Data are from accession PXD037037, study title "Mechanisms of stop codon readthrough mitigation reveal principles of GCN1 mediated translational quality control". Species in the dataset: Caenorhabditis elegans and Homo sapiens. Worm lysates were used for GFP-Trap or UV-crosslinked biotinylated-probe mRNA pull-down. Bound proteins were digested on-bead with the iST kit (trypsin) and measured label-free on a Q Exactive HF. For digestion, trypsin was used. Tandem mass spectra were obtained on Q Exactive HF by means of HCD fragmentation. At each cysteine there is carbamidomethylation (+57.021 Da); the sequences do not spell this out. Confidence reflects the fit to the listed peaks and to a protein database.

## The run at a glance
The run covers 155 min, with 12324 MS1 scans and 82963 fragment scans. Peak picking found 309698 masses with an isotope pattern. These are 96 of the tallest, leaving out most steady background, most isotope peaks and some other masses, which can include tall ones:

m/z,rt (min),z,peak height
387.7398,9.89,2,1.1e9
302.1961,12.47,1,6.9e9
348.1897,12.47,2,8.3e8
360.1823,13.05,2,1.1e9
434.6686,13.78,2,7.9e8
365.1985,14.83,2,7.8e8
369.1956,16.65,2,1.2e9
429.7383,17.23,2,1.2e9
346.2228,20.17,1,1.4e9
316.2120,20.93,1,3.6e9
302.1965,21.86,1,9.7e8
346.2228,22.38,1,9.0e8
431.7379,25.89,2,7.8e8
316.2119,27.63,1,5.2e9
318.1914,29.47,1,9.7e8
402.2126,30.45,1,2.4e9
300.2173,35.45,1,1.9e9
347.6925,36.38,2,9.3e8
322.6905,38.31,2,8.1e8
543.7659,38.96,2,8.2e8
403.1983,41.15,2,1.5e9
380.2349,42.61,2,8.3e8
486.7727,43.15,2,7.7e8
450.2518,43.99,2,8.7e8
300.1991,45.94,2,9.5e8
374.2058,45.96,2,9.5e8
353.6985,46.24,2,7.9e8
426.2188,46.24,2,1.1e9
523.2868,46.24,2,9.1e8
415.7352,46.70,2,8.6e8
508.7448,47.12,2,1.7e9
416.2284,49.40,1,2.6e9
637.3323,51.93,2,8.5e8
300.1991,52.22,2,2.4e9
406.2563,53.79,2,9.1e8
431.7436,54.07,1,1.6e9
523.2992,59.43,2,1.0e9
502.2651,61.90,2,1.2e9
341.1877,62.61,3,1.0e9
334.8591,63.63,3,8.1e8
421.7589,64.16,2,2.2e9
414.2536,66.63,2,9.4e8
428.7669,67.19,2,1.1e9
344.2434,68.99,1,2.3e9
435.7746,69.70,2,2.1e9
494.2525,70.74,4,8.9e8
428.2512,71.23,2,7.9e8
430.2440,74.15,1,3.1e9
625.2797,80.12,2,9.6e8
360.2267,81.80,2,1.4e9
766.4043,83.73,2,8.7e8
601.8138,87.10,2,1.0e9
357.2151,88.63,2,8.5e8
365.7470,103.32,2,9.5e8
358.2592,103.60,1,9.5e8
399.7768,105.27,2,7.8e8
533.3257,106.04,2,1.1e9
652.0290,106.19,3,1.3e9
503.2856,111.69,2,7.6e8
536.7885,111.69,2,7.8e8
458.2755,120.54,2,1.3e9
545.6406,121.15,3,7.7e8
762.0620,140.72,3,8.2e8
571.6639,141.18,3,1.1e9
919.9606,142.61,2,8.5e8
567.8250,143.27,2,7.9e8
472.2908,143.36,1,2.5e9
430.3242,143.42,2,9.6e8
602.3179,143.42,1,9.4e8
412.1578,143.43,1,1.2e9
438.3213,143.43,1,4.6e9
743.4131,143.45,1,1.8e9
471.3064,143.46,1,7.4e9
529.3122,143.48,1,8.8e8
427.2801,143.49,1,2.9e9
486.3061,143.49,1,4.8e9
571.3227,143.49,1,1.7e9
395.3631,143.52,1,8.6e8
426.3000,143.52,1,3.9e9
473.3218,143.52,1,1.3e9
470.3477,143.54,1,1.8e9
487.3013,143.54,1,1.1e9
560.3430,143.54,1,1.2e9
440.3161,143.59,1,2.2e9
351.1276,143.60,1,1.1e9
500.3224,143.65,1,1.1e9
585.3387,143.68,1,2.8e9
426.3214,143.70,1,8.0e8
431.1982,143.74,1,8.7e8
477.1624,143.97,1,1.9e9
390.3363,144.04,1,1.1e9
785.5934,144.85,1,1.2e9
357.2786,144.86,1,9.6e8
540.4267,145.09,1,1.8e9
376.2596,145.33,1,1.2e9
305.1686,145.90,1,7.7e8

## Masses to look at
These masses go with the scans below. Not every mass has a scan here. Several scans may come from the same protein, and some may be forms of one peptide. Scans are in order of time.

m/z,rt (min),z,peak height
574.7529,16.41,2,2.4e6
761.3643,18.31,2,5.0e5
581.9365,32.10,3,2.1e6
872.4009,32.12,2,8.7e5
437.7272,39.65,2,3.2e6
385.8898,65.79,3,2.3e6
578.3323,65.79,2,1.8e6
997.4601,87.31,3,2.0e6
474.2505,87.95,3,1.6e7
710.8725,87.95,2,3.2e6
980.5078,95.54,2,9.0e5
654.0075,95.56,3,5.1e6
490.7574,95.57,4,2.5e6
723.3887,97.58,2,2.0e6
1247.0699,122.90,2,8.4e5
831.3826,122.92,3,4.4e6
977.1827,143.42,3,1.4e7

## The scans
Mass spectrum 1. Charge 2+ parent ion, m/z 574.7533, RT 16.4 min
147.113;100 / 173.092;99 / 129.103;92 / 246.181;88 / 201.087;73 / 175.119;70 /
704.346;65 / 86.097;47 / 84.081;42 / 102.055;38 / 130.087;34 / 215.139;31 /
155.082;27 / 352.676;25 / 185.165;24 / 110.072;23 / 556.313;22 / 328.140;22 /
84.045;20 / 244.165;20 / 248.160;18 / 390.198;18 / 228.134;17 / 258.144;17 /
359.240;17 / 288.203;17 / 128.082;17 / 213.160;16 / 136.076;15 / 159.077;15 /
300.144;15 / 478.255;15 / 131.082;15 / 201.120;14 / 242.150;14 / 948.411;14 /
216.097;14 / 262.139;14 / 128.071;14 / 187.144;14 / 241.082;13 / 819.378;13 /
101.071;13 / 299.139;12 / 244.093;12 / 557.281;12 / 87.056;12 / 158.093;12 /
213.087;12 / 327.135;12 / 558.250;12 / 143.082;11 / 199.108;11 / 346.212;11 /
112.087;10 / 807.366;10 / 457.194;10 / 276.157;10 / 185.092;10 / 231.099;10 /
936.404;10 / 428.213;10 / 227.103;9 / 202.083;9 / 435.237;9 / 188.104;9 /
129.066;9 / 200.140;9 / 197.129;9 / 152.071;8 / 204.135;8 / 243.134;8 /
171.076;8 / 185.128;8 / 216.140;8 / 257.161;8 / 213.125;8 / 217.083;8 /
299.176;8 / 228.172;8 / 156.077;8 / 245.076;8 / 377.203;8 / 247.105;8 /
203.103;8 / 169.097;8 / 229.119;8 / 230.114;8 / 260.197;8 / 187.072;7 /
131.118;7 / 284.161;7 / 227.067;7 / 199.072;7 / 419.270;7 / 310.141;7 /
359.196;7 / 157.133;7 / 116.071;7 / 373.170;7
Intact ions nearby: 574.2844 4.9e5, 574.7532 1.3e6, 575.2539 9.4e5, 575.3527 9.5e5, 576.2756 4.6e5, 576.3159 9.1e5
Plausible peptides:
1. AEEDPETETK - 95%
Source protein: Serine/threonine-protein phosphatase 4 regulatory subunit 3-like central domain-containing protein (smk-1, H2KYN6)
Fragment assignments:
147.11	y1
248.16	y2
377.20	y3
478.26	y4
704.35	y6
352.68	y6++
819.38	y7
948.41	y8
201.09	b2
129.10	y1-H2O
130.09	y1-NH3
359.20	y3-H2O
173.09	a2
457.19	PETE internal
84.05	immonium E-H2O
84.08	immonium K-NH3
102.06	immonium E

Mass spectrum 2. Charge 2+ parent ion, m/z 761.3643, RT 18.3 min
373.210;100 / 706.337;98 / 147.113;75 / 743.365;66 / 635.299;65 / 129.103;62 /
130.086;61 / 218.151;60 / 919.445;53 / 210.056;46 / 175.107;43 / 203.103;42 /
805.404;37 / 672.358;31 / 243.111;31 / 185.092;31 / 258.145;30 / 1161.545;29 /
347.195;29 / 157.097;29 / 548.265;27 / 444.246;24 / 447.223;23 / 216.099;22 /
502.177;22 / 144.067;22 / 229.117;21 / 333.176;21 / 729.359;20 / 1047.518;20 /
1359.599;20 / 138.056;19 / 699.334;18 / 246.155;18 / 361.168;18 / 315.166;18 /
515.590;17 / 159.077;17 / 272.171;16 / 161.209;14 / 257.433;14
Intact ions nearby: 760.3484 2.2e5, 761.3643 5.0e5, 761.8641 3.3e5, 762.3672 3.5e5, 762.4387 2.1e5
Plausible peptides:
1. TTGTNQNVASTNDAK - 99%
Source protein: Histone-lysine N-methyltransferase met-2 (met-2, P34544)
Fragment assignments:
147.11	y1
218.15	y2
333.18	y3
447.22	y4
548.27	y5
635.30	y6
706.34	y7
805.40	y8
919.45	y9
1047.52	y10
1161.55	y11
203.10	b2
361.17	b4
129.10	y1-H2O
130.09	y1-NH3
315.17	y3-H2O
185.09	b2-H2O
175.11	a2
159.08	TG internal
216.10	TN internal
243.11	NQ internal
258.15	VAS internal

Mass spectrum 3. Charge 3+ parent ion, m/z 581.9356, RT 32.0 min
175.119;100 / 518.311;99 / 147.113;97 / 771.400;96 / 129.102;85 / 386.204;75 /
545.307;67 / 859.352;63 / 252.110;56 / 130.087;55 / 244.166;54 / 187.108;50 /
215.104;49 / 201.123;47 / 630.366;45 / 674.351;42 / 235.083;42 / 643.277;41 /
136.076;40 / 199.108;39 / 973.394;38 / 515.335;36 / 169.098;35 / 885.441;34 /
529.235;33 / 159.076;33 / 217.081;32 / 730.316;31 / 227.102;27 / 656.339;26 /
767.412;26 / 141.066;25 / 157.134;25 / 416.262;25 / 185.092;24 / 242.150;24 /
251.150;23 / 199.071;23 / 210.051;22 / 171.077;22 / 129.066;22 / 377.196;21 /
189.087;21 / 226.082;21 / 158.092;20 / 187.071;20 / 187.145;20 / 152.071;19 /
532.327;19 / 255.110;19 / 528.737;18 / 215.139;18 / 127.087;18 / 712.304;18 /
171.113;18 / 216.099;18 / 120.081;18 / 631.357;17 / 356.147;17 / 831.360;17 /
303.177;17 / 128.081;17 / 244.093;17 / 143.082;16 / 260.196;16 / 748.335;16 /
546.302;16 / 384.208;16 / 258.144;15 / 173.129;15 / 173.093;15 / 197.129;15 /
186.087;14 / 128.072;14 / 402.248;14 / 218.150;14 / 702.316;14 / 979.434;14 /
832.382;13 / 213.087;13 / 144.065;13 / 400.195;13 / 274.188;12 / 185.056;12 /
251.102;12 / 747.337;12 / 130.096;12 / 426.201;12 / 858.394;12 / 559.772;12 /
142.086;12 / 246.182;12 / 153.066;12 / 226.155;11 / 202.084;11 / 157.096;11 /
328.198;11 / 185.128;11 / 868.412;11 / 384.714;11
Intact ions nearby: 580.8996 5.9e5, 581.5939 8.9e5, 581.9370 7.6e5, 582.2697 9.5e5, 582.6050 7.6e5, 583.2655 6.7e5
Plausible peptides:
1. DRQENSENPEELQR - 99%
Source protein: E3 ubiquitin-protein ligase CHIP (chn-1, G5ECY6)
Fragment assignments:
175.12	y1
303.18	y2
416.26	y3
545.31	y4
674.35	y5
771.40	y6
386.20	y6++
885.44	y7
400.20	b3
529.24	b4
643.28	b5
730.32	b6
859.35	b7
973.39	b8
158.09	y1-NH3
656.34	y5-H2O
377.20	y6-H2O++
868.41	y7-NH3
255.11	b2-NH3
712.30	b6-H2O
702.32	a6
831.36	a7
356.15	PEE internal

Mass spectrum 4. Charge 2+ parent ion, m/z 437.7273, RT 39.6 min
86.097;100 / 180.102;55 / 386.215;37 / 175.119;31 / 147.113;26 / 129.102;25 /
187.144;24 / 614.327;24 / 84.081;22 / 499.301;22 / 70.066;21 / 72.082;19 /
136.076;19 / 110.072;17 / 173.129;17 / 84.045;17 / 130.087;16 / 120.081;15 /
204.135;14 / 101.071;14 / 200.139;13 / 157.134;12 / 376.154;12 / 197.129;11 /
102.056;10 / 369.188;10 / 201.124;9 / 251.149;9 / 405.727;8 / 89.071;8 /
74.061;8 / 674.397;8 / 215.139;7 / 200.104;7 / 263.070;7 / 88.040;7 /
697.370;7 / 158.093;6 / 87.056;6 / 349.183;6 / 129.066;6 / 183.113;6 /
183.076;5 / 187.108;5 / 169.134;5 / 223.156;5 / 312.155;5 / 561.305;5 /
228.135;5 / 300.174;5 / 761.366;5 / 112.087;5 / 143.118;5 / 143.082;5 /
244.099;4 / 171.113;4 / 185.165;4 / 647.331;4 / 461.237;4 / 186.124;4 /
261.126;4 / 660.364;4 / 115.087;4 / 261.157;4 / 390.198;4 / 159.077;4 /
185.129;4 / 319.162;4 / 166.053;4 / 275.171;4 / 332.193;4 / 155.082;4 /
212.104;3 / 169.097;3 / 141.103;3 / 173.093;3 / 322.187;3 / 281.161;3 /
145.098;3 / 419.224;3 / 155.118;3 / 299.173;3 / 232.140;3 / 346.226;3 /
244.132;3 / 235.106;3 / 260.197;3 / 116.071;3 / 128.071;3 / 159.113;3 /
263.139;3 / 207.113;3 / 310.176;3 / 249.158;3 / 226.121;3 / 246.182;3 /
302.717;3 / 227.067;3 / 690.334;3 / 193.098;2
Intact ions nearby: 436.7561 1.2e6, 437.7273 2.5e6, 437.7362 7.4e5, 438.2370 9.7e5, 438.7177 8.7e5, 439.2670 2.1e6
Plausible peptides:
1. LM(ox)DIPNR - 98%
Source protein: Importin N-terminal domain-containing protein (xpo-1, Q23089)
Fragment assignments:
175.12	y1
386.22	y3
499.30	y4
614.33	y5
761.37	y6
261.13	b2
376.15	b3
158.09	y1-NH3
369.19	y3-NH3
197.13	b2-CH4SO
312.16	b3-CH4SO
405.73	prec-CH4SO++
70.07	immonium P
86.10	immonium L/I
87.06	immonium N
88.04	immonium D
112.09	immonium R-NH3

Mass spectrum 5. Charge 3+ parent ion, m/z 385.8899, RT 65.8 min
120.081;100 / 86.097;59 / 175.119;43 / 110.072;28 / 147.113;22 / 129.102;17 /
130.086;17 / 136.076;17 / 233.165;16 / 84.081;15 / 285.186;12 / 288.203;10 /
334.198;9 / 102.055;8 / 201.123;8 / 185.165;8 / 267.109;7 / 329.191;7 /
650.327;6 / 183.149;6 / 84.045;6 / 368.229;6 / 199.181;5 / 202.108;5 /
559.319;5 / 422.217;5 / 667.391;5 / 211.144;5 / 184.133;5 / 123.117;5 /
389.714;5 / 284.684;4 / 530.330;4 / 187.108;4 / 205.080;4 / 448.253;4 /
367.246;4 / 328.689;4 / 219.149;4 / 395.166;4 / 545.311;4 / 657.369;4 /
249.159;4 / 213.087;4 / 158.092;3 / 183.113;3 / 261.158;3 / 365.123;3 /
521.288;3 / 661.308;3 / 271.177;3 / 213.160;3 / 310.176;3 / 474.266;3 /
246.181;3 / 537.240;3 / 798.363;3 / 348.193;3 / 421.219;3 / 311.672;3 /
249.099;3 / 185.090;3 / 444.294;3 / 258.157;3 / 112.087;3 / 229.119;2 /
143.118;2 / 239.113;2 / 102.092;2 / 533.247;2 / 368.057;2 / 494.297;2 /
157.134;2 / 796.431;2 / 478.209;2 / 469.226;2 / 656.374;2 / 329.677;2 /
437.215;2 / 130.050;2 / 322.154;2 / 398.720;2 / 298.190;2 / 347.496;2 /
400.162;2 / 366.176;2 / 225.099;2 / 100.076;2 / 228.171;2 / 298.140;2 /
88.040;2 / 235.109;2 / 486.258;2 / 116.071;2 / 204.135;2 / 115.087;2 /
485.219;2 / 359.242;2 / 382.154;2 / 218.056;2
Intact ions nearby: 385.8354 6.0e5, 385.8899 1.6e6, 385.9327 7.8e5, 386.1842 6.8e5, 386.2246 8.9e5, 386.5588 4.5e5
Plausible peptides:
1. FIVEHGNLVK - 99%
Source protein: Queuosine 5'-phosphate N-glycosylase/hydrolase (C11D2.4, O45069)
Fragment assignments:
147.11	y1
246.18	y2
530.33	y5
667.39	y6
334.20	y6++
796.43	y7
398.72	y7++
448.25	y8++
261.16	b2
129.10	y1-H2O
130.09	y1-NH3
228.17	y2-H2O
389.71	y7-H2O++
233.17	a2
185.17	IV-CO internal
201.12	VE-CO internal
213.16	IV internal
229.12	VE internal
239.11	EH-CO internal
249.10	EH-H2O internal
267.11	EH internal
366.18	VEH internal
422.22	HGNL internal
84.05	immonium E-H2O
84.08	immonium K-NH3
86.10	immonium L/I
102.06	immonium E
110.07	immonium H
120.08	immonium F

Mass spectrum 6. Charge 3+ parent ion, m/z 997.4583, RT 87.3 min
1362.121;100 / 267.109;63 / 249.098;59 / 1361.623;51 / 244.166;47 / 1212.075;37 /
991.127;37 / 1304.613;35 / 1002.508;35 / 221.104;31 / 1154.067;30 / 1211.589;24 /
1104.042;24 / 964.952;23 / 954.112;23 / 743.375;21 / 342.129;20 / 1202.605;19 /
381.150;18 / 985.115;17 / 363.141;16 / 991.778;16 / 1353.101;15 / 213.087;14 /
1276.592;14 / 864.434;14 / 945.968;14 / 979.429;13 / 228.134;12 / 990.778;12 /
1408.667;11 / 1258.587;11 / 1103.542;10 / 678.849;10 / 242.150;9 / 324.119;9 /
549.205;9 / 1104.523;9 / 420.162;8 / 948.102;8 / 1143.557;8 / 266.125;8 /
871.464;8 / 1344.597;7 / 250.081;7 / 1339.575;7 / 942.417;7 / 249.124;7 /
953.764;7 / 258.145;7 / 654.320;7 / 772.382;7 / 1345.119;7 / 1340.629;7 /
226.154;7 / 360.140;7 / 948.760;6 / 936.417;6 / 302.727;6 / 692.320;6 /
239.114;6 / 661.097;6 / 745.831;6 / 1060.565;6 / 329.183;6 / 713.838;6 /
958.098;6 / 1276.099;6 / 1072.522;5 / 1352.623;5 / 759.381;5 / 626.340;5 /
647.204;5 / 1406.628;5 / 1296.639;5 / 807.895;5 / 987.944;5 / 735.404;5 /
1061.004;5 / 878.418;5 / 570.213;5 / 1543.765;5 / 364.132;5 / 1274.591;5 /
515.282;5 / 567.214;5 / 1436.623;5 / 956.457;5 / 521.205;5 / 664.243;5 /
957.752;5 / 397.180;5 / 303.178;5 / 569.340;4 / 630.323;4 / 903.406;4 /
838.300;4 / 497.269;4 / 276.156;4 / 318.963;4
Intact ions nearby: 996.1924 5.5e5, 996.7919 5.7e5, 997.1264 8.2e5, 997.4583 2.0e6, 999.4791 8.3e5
Plausible peptides:
1. EHNGEDTSDLYLEEREAEIQQAQQR at M+2 - 99%
Source protein: Importin N-terminal domain-containing protein (xpo-1, Q23089)
Fragment assignments:
303.18	y2
630.32	y5
871.46	y7
678.85	y11++
743.38	y12++
807.90	y13++
864.43	y14++
945.97	y15++
1002.51	y16++
1103.54	y18++
1154.07	y19++
1211.59	y20++
1276.10	y21++
1304.61	y22++
1361.62	y23++
267.11	b2
381.15	b3
567.21	b5
1352.62	y23-H2O++
1353.10	y23-NH3++
249.10	b2-H2O
363.14	b3-H2O
364.13	b3-NH3
420.16	b4-H2O
549.21	b5-H2O
664.24	b6-H2O
239.11	a2
990.78	prec-H2O+++
991.13	prec-NH3+++
242.15	IQ internal
1104.04	y18++ M+1
1276.59	y21++ M+1
1362.12	y23++ M+1

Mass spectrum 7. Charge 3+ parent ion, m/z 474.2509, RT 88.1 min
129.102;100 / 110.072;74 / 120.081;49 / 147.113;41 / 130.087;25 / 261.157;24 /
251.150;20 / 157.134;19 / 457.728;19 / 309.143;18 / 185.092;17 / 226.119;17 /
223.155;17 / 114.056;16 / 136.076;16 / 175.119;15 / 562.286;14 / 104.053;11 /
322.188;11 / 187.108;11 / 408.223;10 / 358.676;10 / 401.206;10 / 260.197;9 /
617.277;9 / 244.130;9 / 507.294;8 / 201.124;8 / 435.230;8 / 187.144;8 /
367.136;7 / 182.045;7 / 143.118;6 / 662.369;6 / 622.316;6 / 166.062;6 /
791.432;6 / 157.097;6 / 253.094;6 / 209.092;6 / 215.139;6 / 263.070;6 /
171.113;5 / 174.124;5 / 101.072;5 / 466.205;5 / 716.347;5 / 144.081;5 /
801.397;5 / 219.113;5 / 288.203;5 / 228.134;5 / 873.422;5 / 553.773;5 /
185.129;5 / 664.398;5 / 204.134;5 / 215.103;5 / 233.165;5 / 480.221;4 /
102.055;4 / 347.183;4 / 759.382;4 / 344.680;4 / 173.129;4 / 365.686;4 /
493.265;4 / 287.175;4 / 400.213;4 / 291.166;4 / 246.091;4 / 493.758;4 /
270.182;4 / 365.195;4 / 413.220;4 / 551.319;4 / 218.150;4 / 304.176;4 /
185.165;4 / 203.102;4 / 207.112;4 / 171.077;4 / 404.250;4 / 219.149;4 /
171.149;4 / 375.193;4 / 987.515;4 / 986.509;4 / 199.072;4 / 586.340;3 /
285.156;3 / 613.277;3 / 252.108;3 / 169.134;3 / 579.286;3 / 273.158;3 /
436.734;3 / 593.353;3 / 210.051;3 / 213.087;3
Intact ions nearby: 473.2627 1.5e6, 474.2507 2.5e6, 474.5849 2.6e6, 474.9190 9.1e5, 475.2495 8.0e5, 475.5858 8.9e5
Plausible peptides:
1. (ac)-AAIHINHDVFNK - 99%
Source protein: Probable replication factor A 73 kDa subunit (rpa-1, Q19537)
Fragment assignments:
147.11	y1
261.16	y2
408.22	y3
507.29	y4
622.32	y5
759.38	y6
873.42	y7
986.51	y8
493.76	y8++
562.29	y9++
375.19	y9+++
114.06	b1
185.09	b2
435.23	b4
662.37	b6
400.21	b7++
457.73	b8++
129.10	y1-H2O
130.09	y1-NH3
244.13	y2-NH3
553.77	y9-NH3++
157.10	a2
270.18	a3
322.19	AIH internal
365.20	HIN internal
367.14	NHD internal
466.21	NHDV internal
480.22	INHD internal
110.07	immonium H
120.08	immonium F
987.52	y8 M+1

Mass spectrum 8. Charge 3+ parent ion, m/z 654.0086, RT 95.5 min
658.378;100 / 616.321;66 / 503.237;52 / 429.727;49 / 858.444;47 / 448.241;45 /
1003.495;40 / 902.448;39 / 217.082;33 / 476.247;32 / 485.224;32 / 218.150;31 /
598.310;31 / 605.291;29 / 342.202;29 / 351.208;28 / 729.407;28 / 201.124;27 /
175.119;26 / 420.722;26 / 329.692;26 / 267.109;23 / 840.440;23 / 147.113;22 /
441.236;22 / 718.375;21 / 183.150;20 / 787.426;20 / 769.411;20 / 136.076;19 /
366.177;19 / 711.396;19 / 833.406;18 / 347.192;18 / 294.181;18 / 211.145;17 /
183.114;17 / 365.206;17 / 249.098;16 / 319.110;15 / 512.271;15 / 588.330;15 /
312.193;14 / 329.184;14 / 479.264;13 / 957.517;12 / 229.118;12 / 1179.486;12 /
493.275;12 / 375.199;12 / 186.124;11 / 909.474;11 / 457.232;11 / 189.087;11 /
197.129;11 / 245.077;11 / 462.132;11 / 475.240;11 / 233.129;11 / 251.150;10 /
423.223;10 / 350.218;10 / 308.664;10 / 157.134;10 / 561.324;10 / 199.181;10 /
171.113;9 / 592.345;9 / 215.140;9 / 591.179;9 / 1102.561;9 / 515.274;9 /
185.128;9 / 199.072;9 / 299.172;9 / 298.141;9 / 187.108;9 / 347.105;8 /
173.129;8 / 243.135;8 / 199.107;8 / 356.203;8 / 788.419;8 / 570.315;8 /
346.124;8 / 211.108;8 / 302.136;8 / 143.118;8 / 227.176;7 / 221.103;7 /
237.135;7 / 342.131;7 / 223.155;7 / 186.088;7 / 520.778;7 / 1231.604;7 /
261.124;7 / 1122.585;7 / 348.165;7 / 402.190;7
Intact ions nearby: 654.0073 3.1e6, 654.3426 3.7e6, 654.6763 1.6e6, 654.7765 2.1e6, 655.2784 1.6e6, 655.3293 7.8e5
Plausible peptides:
1. EHVHLIEVTDEPLTEAK - 99%
Source protein: Importin N-terminal domain-containing protein (xpo-1, Q23089)
Fragment assignments:
147.11	y1
218.15	y2
347.19	y3
448.24	y4
561.32	y5
658.38	y6
329.69	y6++
787.43	y7
902.45	y8
1003.50	y9
1102.56	y10
1231.60	y11
267.11	b2
366.18	b3
503.24	b4
616.32	b5
308.66	b5++
729.41	b6
365.21	b6++
858.44	b7
429.73	b7++
957.52	b8
479.26	b8++
201.12	y2-NH3
329.18	y3-H2O
769.41	y7-H2O
249.10	b2-H2O
348.17	b3-H2O
485.22	b4-H2O
598.31	b5-H2O
711.40	b6-H2O
356.20	b6-H2O++
840.44	b7-H2O
420.72	b7-H2O++
520.78	b9-H2O++
475.24	a4
588.33	a5
183.15	PL-CO internal
189.09	TD-CO internal
197.13	LT-H2O internal
199.07	TD-H2O internal
199.18	LI-CO internal
211.11	EV-H2O internal
211.15	PL internal
215.14	LT internal
217.08	TD internal
223.16	HL-CO internal
227.18	LI internal
229.12	EV internal
237.14	HV internal
243.14	IE internal
245.08	DE internal
251.15	HL internal
294.18	PLT-H2O internal
302.14	TEA internal
312.19	PLT internal
342.13	DEP internal
342.20	IEV internal
346.12	TDE internal
350.22	VHL internal
441.24	EPLT internal
493.28	HLIE internal
512.27	PLTEA internal

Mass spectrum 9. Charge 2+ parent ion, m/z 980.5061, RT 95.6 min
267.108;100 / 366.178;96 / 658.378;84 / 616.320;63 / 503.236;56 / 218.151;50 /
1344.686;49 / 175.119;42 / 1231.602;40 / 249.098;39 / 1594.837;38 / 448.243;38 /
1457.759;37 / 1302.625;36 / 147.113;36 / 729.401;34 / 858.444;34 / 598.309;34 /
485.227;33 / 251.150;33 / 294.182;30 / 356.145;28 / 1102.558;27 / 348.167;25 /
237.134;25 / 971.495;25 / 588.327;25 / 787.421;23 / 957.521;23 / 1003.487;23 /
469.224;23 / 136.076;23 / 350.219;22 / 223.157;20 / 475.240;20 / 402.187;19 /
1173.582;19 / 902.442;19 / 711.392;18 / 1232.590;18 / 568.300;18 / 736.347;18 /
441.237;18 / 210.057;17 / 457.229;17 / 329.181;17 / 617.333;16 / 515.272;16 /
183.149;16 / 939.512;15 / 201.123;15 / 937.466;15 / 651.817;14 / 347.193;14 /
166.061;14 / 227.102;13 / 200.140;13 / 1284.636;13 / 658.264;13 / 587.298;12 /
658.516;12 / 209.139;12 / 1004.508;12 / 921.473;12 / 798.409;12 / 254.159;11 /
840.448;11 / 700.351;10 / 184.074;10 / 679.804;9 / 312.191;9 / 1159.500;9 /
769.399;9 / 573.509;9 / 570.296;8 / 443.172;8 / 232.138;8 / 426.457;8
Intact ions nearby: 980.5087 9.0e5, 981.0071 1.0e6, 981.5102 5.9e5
Same neutral mass as scan 8, in a different charge state and at about the same time. The peaks in common include that scan's y3, y4, y6, y7, y8, y9, y10 and y11.
Plausible peptides:
1. EHVHLIEVTDEPLTEAK - 99%
Source protein: Importin N-terminal domain-containing protein (xpo-1, Q23089)
Fragment assignments:
147.11	y1
218.15	y2
347.19	y3
448.24	y4
658.38	y6
787.42	y7
902.44	y8
1003.49	y9
1102.56	y10
1231.60	y11
1344.69	y12
1457.76	y13
1594.84	y14
267.11	b2
366.18	b3
503.24	b4
616.32	b5
729.40	b6
858.44	b7
957.52	b8
1173.58	b10
587.30	b10++
1302.63	b11
651.82	b11++
700.35	b12++
200.14	y2-H2O
201.12	y2-NH3
329.18	y3-H2O
769.40	y7-H2O
249.10	b2-H2O
348.17	b3-H2O
485.23	b4-H2O
598.31	b5-H2O
711.39	b6-H2O
840.45	b7-H2O
939.51	b8-H2O
1284.64	b11-H2O
798.41	b14-H2O++
475.24	a4
588.33	a5
971.50	prec-H2O++
209.14	HV-CO internal
223.16	HL-CO internal
227.10	EP internal
237.13	HV internal
251.15	HL internal
294.18	PLT-H2O internal
312.19	PLT internal
350.22	VHL internal
441.24	EPLT internal

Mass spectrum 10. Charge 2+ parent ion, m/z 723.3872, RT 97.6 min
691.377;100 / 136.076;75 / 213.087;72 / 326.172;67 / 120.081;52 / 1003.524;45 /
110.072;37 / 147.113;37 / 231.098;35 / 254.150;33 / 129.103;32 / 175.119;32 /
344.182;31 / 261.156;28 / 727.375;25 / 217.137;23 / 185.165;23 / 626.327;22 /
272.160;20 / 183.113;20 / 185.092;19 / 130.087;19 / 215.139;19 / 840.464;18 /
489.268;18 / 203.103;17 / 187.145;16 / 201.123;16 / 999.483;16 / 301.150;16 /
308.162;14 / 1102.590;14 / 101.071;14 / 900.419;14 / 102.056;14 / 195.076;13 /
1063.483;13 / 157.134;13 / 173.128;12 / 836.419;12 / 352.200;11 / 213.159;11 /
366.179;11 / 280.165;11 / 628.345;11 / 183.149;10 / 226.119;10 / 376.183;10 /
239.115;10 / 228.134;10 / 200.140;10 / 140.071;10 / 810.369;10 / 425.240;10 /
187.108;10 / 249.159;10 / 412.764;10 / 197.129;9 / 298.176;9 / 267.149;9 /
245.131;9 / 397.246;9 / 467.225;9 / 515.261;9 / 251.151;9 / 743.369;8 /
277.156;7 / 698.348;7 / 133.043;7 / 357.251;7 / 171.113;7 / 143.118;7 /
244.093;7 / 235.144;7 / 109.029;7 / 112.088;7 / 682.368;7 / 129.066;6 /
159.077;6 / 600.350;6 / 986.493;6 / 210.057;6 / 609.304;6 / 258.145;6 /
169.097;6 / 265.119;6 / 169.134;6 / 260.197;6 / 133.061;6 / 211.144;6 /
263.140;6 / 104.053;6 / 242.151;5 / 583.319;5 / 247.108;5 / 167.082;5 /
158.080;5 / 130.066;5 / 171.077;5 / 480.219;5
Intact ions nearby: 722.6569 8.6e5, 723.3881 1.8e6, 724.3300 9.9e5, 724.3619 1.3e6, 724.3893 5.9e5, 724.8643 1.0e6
Plausible peptides:
1. ETLVYLTHLDNK - 99%
Source protein: Importin N-terminal domain-containing protein (xpo-1, Q23089)
Fragment assignments:
147.11	y1
261.16	y2
376.18	y3
489.27	y4
626.33	y5
727.38	y6
840.46	y7
1003.52	y8
1102.59	y9
231.10	b2
344.18	b3
129.10	y1-H2O
130.09	y1-NH3
609.30	y5-NH3
986.49	y8-NH3
213.09	b2-H2O
326.17	b3-H2O
425.24	b4-H2O
102.06	a1
203.10	a2
352.20	LTH internal
366.18	HLD internal
467.23	THLD internal
480.22	HLDN internal
515.26	YLTH internal
110.07	immonium H
136.08	immonium Y

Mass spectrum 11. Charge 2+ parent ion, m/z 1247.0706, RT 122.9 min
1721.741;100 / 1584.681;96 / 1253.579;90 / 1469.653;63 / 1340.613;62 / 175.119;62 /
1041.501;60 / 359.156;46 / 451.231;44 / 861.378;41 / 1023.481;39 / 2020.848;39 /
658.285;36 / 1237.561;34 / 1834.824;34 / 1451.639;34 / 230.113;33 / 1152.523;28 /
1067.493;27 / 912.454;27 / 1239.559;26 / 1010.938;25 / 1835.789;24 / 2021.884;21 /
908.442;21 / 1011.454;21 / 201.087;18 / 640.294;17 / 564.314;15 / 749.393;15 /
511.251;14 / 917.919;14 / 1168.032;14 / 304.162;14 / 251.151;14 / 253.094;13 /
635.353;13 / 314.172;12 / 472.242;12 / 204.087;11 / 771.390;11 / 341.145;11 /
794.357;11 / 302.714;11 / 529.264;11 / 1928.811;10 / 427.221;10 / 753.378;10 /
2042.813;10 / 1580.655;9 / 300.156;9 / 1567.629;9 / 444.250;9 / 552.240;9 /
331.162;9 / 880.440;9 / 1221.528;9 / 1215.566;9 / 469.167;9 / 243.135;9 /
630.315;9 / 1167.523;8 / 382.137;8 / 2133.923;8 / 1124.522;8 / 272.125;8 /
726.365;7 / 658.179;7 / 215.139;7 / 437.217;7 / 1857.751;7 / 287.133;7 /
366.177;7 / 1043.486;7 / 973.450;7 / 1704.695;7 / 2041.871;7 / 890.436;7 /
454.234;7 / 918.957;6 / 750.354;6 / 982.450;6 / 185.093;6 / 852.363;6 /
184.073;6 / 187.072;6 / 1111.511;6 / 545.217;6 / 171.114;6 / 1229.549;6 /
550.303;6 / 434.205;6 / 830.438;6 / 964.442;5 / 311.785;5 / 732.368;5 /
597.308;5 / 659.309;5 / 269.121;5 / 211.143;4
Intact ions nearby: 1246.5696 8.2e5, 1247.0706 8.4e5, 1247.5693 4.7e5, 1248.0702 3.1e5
Plausible peptides:
1. SAAELGELHDESPDEYNAIFER at M+1 - 99%
Source protein: Probable replication factor A 73 kDa subunit (rpa-1, Q19537)
Fragment assignments:
175.12	y1
304.16	y2
451.23	y3
564.31	y4
635.35	y5
749.39	y6
912.45	y7
1041.50	y8
1253.58	y10
1340.61	y11
1469.65	y12
1584.68	y13
1721.74	y14
861.38	y14++
1834.82	y15
917.92	y15++
982.45	y16++
1010.94	y17++
1067.49	y18++
1167.52	y20++
230.11	b3
359.16	b4
472.24	b5
529.26	b6
771.39	b8
908.44	b9
1023.48	b10
1152.52	b11
1239.56	b12
1451.64	b14
1580.66	b15
1857.75	b17
1928.81	b18
2041.87	b19
287.13	y2-NH3
434.21	y3-NH3
732.37	y6-NH3
1567.63	y13-NH3
1704.70	y14-NH3
852.36	y14-H2O++
973.45	y16-H2O++
341.15	b4-H2O
454.23	b5-H2O
511.25	b6-H2O
640.29	b7-H2O
753.38	b8-H2O
890.44	b9-H2O
1221.53	b12-H2O
331.16	a4
1124.52	a11
1237.56	prec-H2O++
171.11	LG internal
185.09	SP internal
187.07	GE internal
201.09	AE internal
215.14	EL-CO internal
243.14	EL internal
251.15	LH internal
253.09	HD internal
272.13	AAE internal
300.16	ELG internal
314.17	AEL internal
366.18	LHD internal
382.14	HDE internal
437.22	GELH internal
469.17	HDES internal
1168.03	y20++ M+1

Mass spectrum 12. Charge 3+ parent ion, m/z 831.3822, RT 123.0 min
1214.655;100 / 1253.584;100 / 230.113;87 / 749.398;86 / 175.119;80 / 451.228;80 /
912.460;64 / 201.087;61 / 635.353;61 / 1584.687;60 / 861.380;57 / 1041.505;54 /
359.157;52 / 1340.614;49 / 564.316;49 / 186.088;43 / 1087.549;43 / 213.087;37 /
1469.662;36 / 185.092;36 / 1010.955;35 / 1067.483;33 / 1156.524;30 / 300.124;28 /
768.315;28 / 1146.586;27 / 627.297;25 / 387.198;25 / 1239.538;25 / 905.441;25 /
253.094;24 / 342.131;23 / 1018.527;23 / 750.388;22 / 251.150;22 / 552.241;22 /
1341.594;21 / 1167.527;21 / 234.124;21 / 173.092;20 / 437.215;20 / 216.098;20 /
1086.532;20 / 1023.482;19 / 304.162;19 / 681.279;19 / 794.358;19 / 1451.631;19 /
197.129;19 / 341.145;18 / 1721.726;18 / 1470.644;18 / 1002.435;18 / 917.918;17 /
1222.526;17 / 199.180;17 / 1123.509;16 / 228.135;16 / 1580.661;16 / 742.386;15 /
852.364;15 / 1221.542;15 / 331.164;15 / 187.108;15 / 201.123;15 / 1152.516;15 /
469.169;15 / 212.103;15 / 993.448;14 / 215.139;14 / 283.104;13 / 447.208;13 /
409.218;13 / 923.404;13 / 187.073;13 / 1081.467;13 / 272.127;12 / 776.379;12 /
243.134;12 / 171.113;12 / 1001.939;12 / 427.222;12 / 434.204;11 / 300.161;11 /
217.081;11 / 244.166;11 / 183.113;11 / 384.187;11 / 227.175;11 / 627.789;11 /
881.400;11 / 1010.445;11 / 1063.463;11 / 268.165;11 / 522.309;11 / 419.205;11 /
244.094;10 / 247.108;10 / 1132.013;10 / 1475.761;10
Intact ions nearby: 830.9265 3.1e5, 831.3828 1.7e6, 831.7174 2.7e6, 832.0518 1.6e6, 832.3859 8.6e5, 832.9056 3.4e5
Plausible peptides:
1. SAAELGELHDESPDEYNAIFER - 99%
Source protein: Probable replication factor A 73 kDa subunit (rpa-1, Q19537)
Fragment assignments:
175.12	y1
304.16	y2
451.23	y3
564.32	y4
635.35	y5
749.40	y6
912.46	y7
1041.51	y8
1156.52	y9
1253.58	y10
627.30	y10++
1340.61	y11
1469.66	y12
1584.69	y13
1721.73	y14
861.38	y14++
917.92	y15++
1010.96	y17++
1067.48	y18++
1132.01	y19++
1167.53	y20++
230.11	b3
359.16	b4
1023.48	b10
1152.52	b11
1239.54	b12
1451.63	b14
1580.66	b15
434.20	y3-NH3
852.36	y14-H2O++
1001.94	y17-H2O++
1002.44	y17-NH3++
1123.51	y19-NH3++
212.10	b3-H2O
341.15	b4-H2O
1221.54	b12-H2O
331.16	a4
171.11	LG internal
173.09	AE-CO internal
185.09	SP internal
186.09	NA internal
187.07	GE internal
201.09	AE internal
213.09	PD internal
215.14	EL-CO internal
217.08	ES internal
243.13	EL internal
251.15	LH internal
253.09	HD internal
272.13	AAE internal
342.13	PDE internal
437.22	GELH internal
469.17	HDES internal

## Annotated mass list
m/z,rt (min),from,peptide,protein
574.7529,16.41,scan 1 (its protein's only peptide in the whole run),AEEDPETETK,smk-1 (rests on one peptide)
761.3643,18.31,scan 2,TTGTNQNVASTNDAK,met-2
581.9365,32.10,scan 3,DRQENSENPEELQR,chn-1
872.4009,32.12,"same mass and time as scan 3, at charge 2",DRQENSENPEELQR,chn-1
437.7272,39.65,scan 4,LM(ox)DIPNR,xpo-1
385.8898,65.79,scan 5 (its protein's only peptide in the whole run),FIVEHGNLVK,C11D2.4 (rests on one peptide)
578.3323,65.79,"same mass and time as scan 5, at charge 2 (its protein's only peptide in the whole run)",FIVEHGNLVK,C11D2.4 (rests on one peptide)
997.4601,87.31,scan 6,EHNGEDTSDLYLEEREAEIQQAQQR at M+2,xpo-1
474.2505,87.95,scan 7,(ac)-AAIHINHDVFNK,rpa-1
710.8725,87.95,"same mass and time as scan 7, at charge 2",(ac)-AAIHINHDVFNK,rpa-1
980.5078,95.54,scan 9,EHVHLIEVTDEPLTEAK,xpo-1
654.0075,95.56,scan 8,EHVHLIEVTDEPLTEAK,xpo-1
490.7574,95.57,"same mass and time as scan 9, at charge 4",EHVHLIEVTDEPLTEAK,xpo-1
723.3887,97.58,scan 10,ETLVYLTHLDNK,xpo-1
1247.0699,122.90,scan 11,SAAELGELHDESPDEYNAIFER at M+1,rpa-1
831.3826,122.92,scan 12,SAAELGELHDESPDEYNAIFER,rpa-1
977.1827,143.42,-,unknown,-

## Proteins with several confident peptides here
- Scans 4, 6, 8, 9 and 10: 4 peptides of Importin N-terminal domain-containing protein (xpo-1, Q23089). These scans cover residues 335-351, 469-480, 667-673 and 1037-1061 of its 1080 residues.
- Scans 7, 11 and 12: 2 peptides of Probable replication factor A 73 kDa subunit (rpa-1, Q19537). These scans cover residues 2-13 and 579-600 of its 655 residues.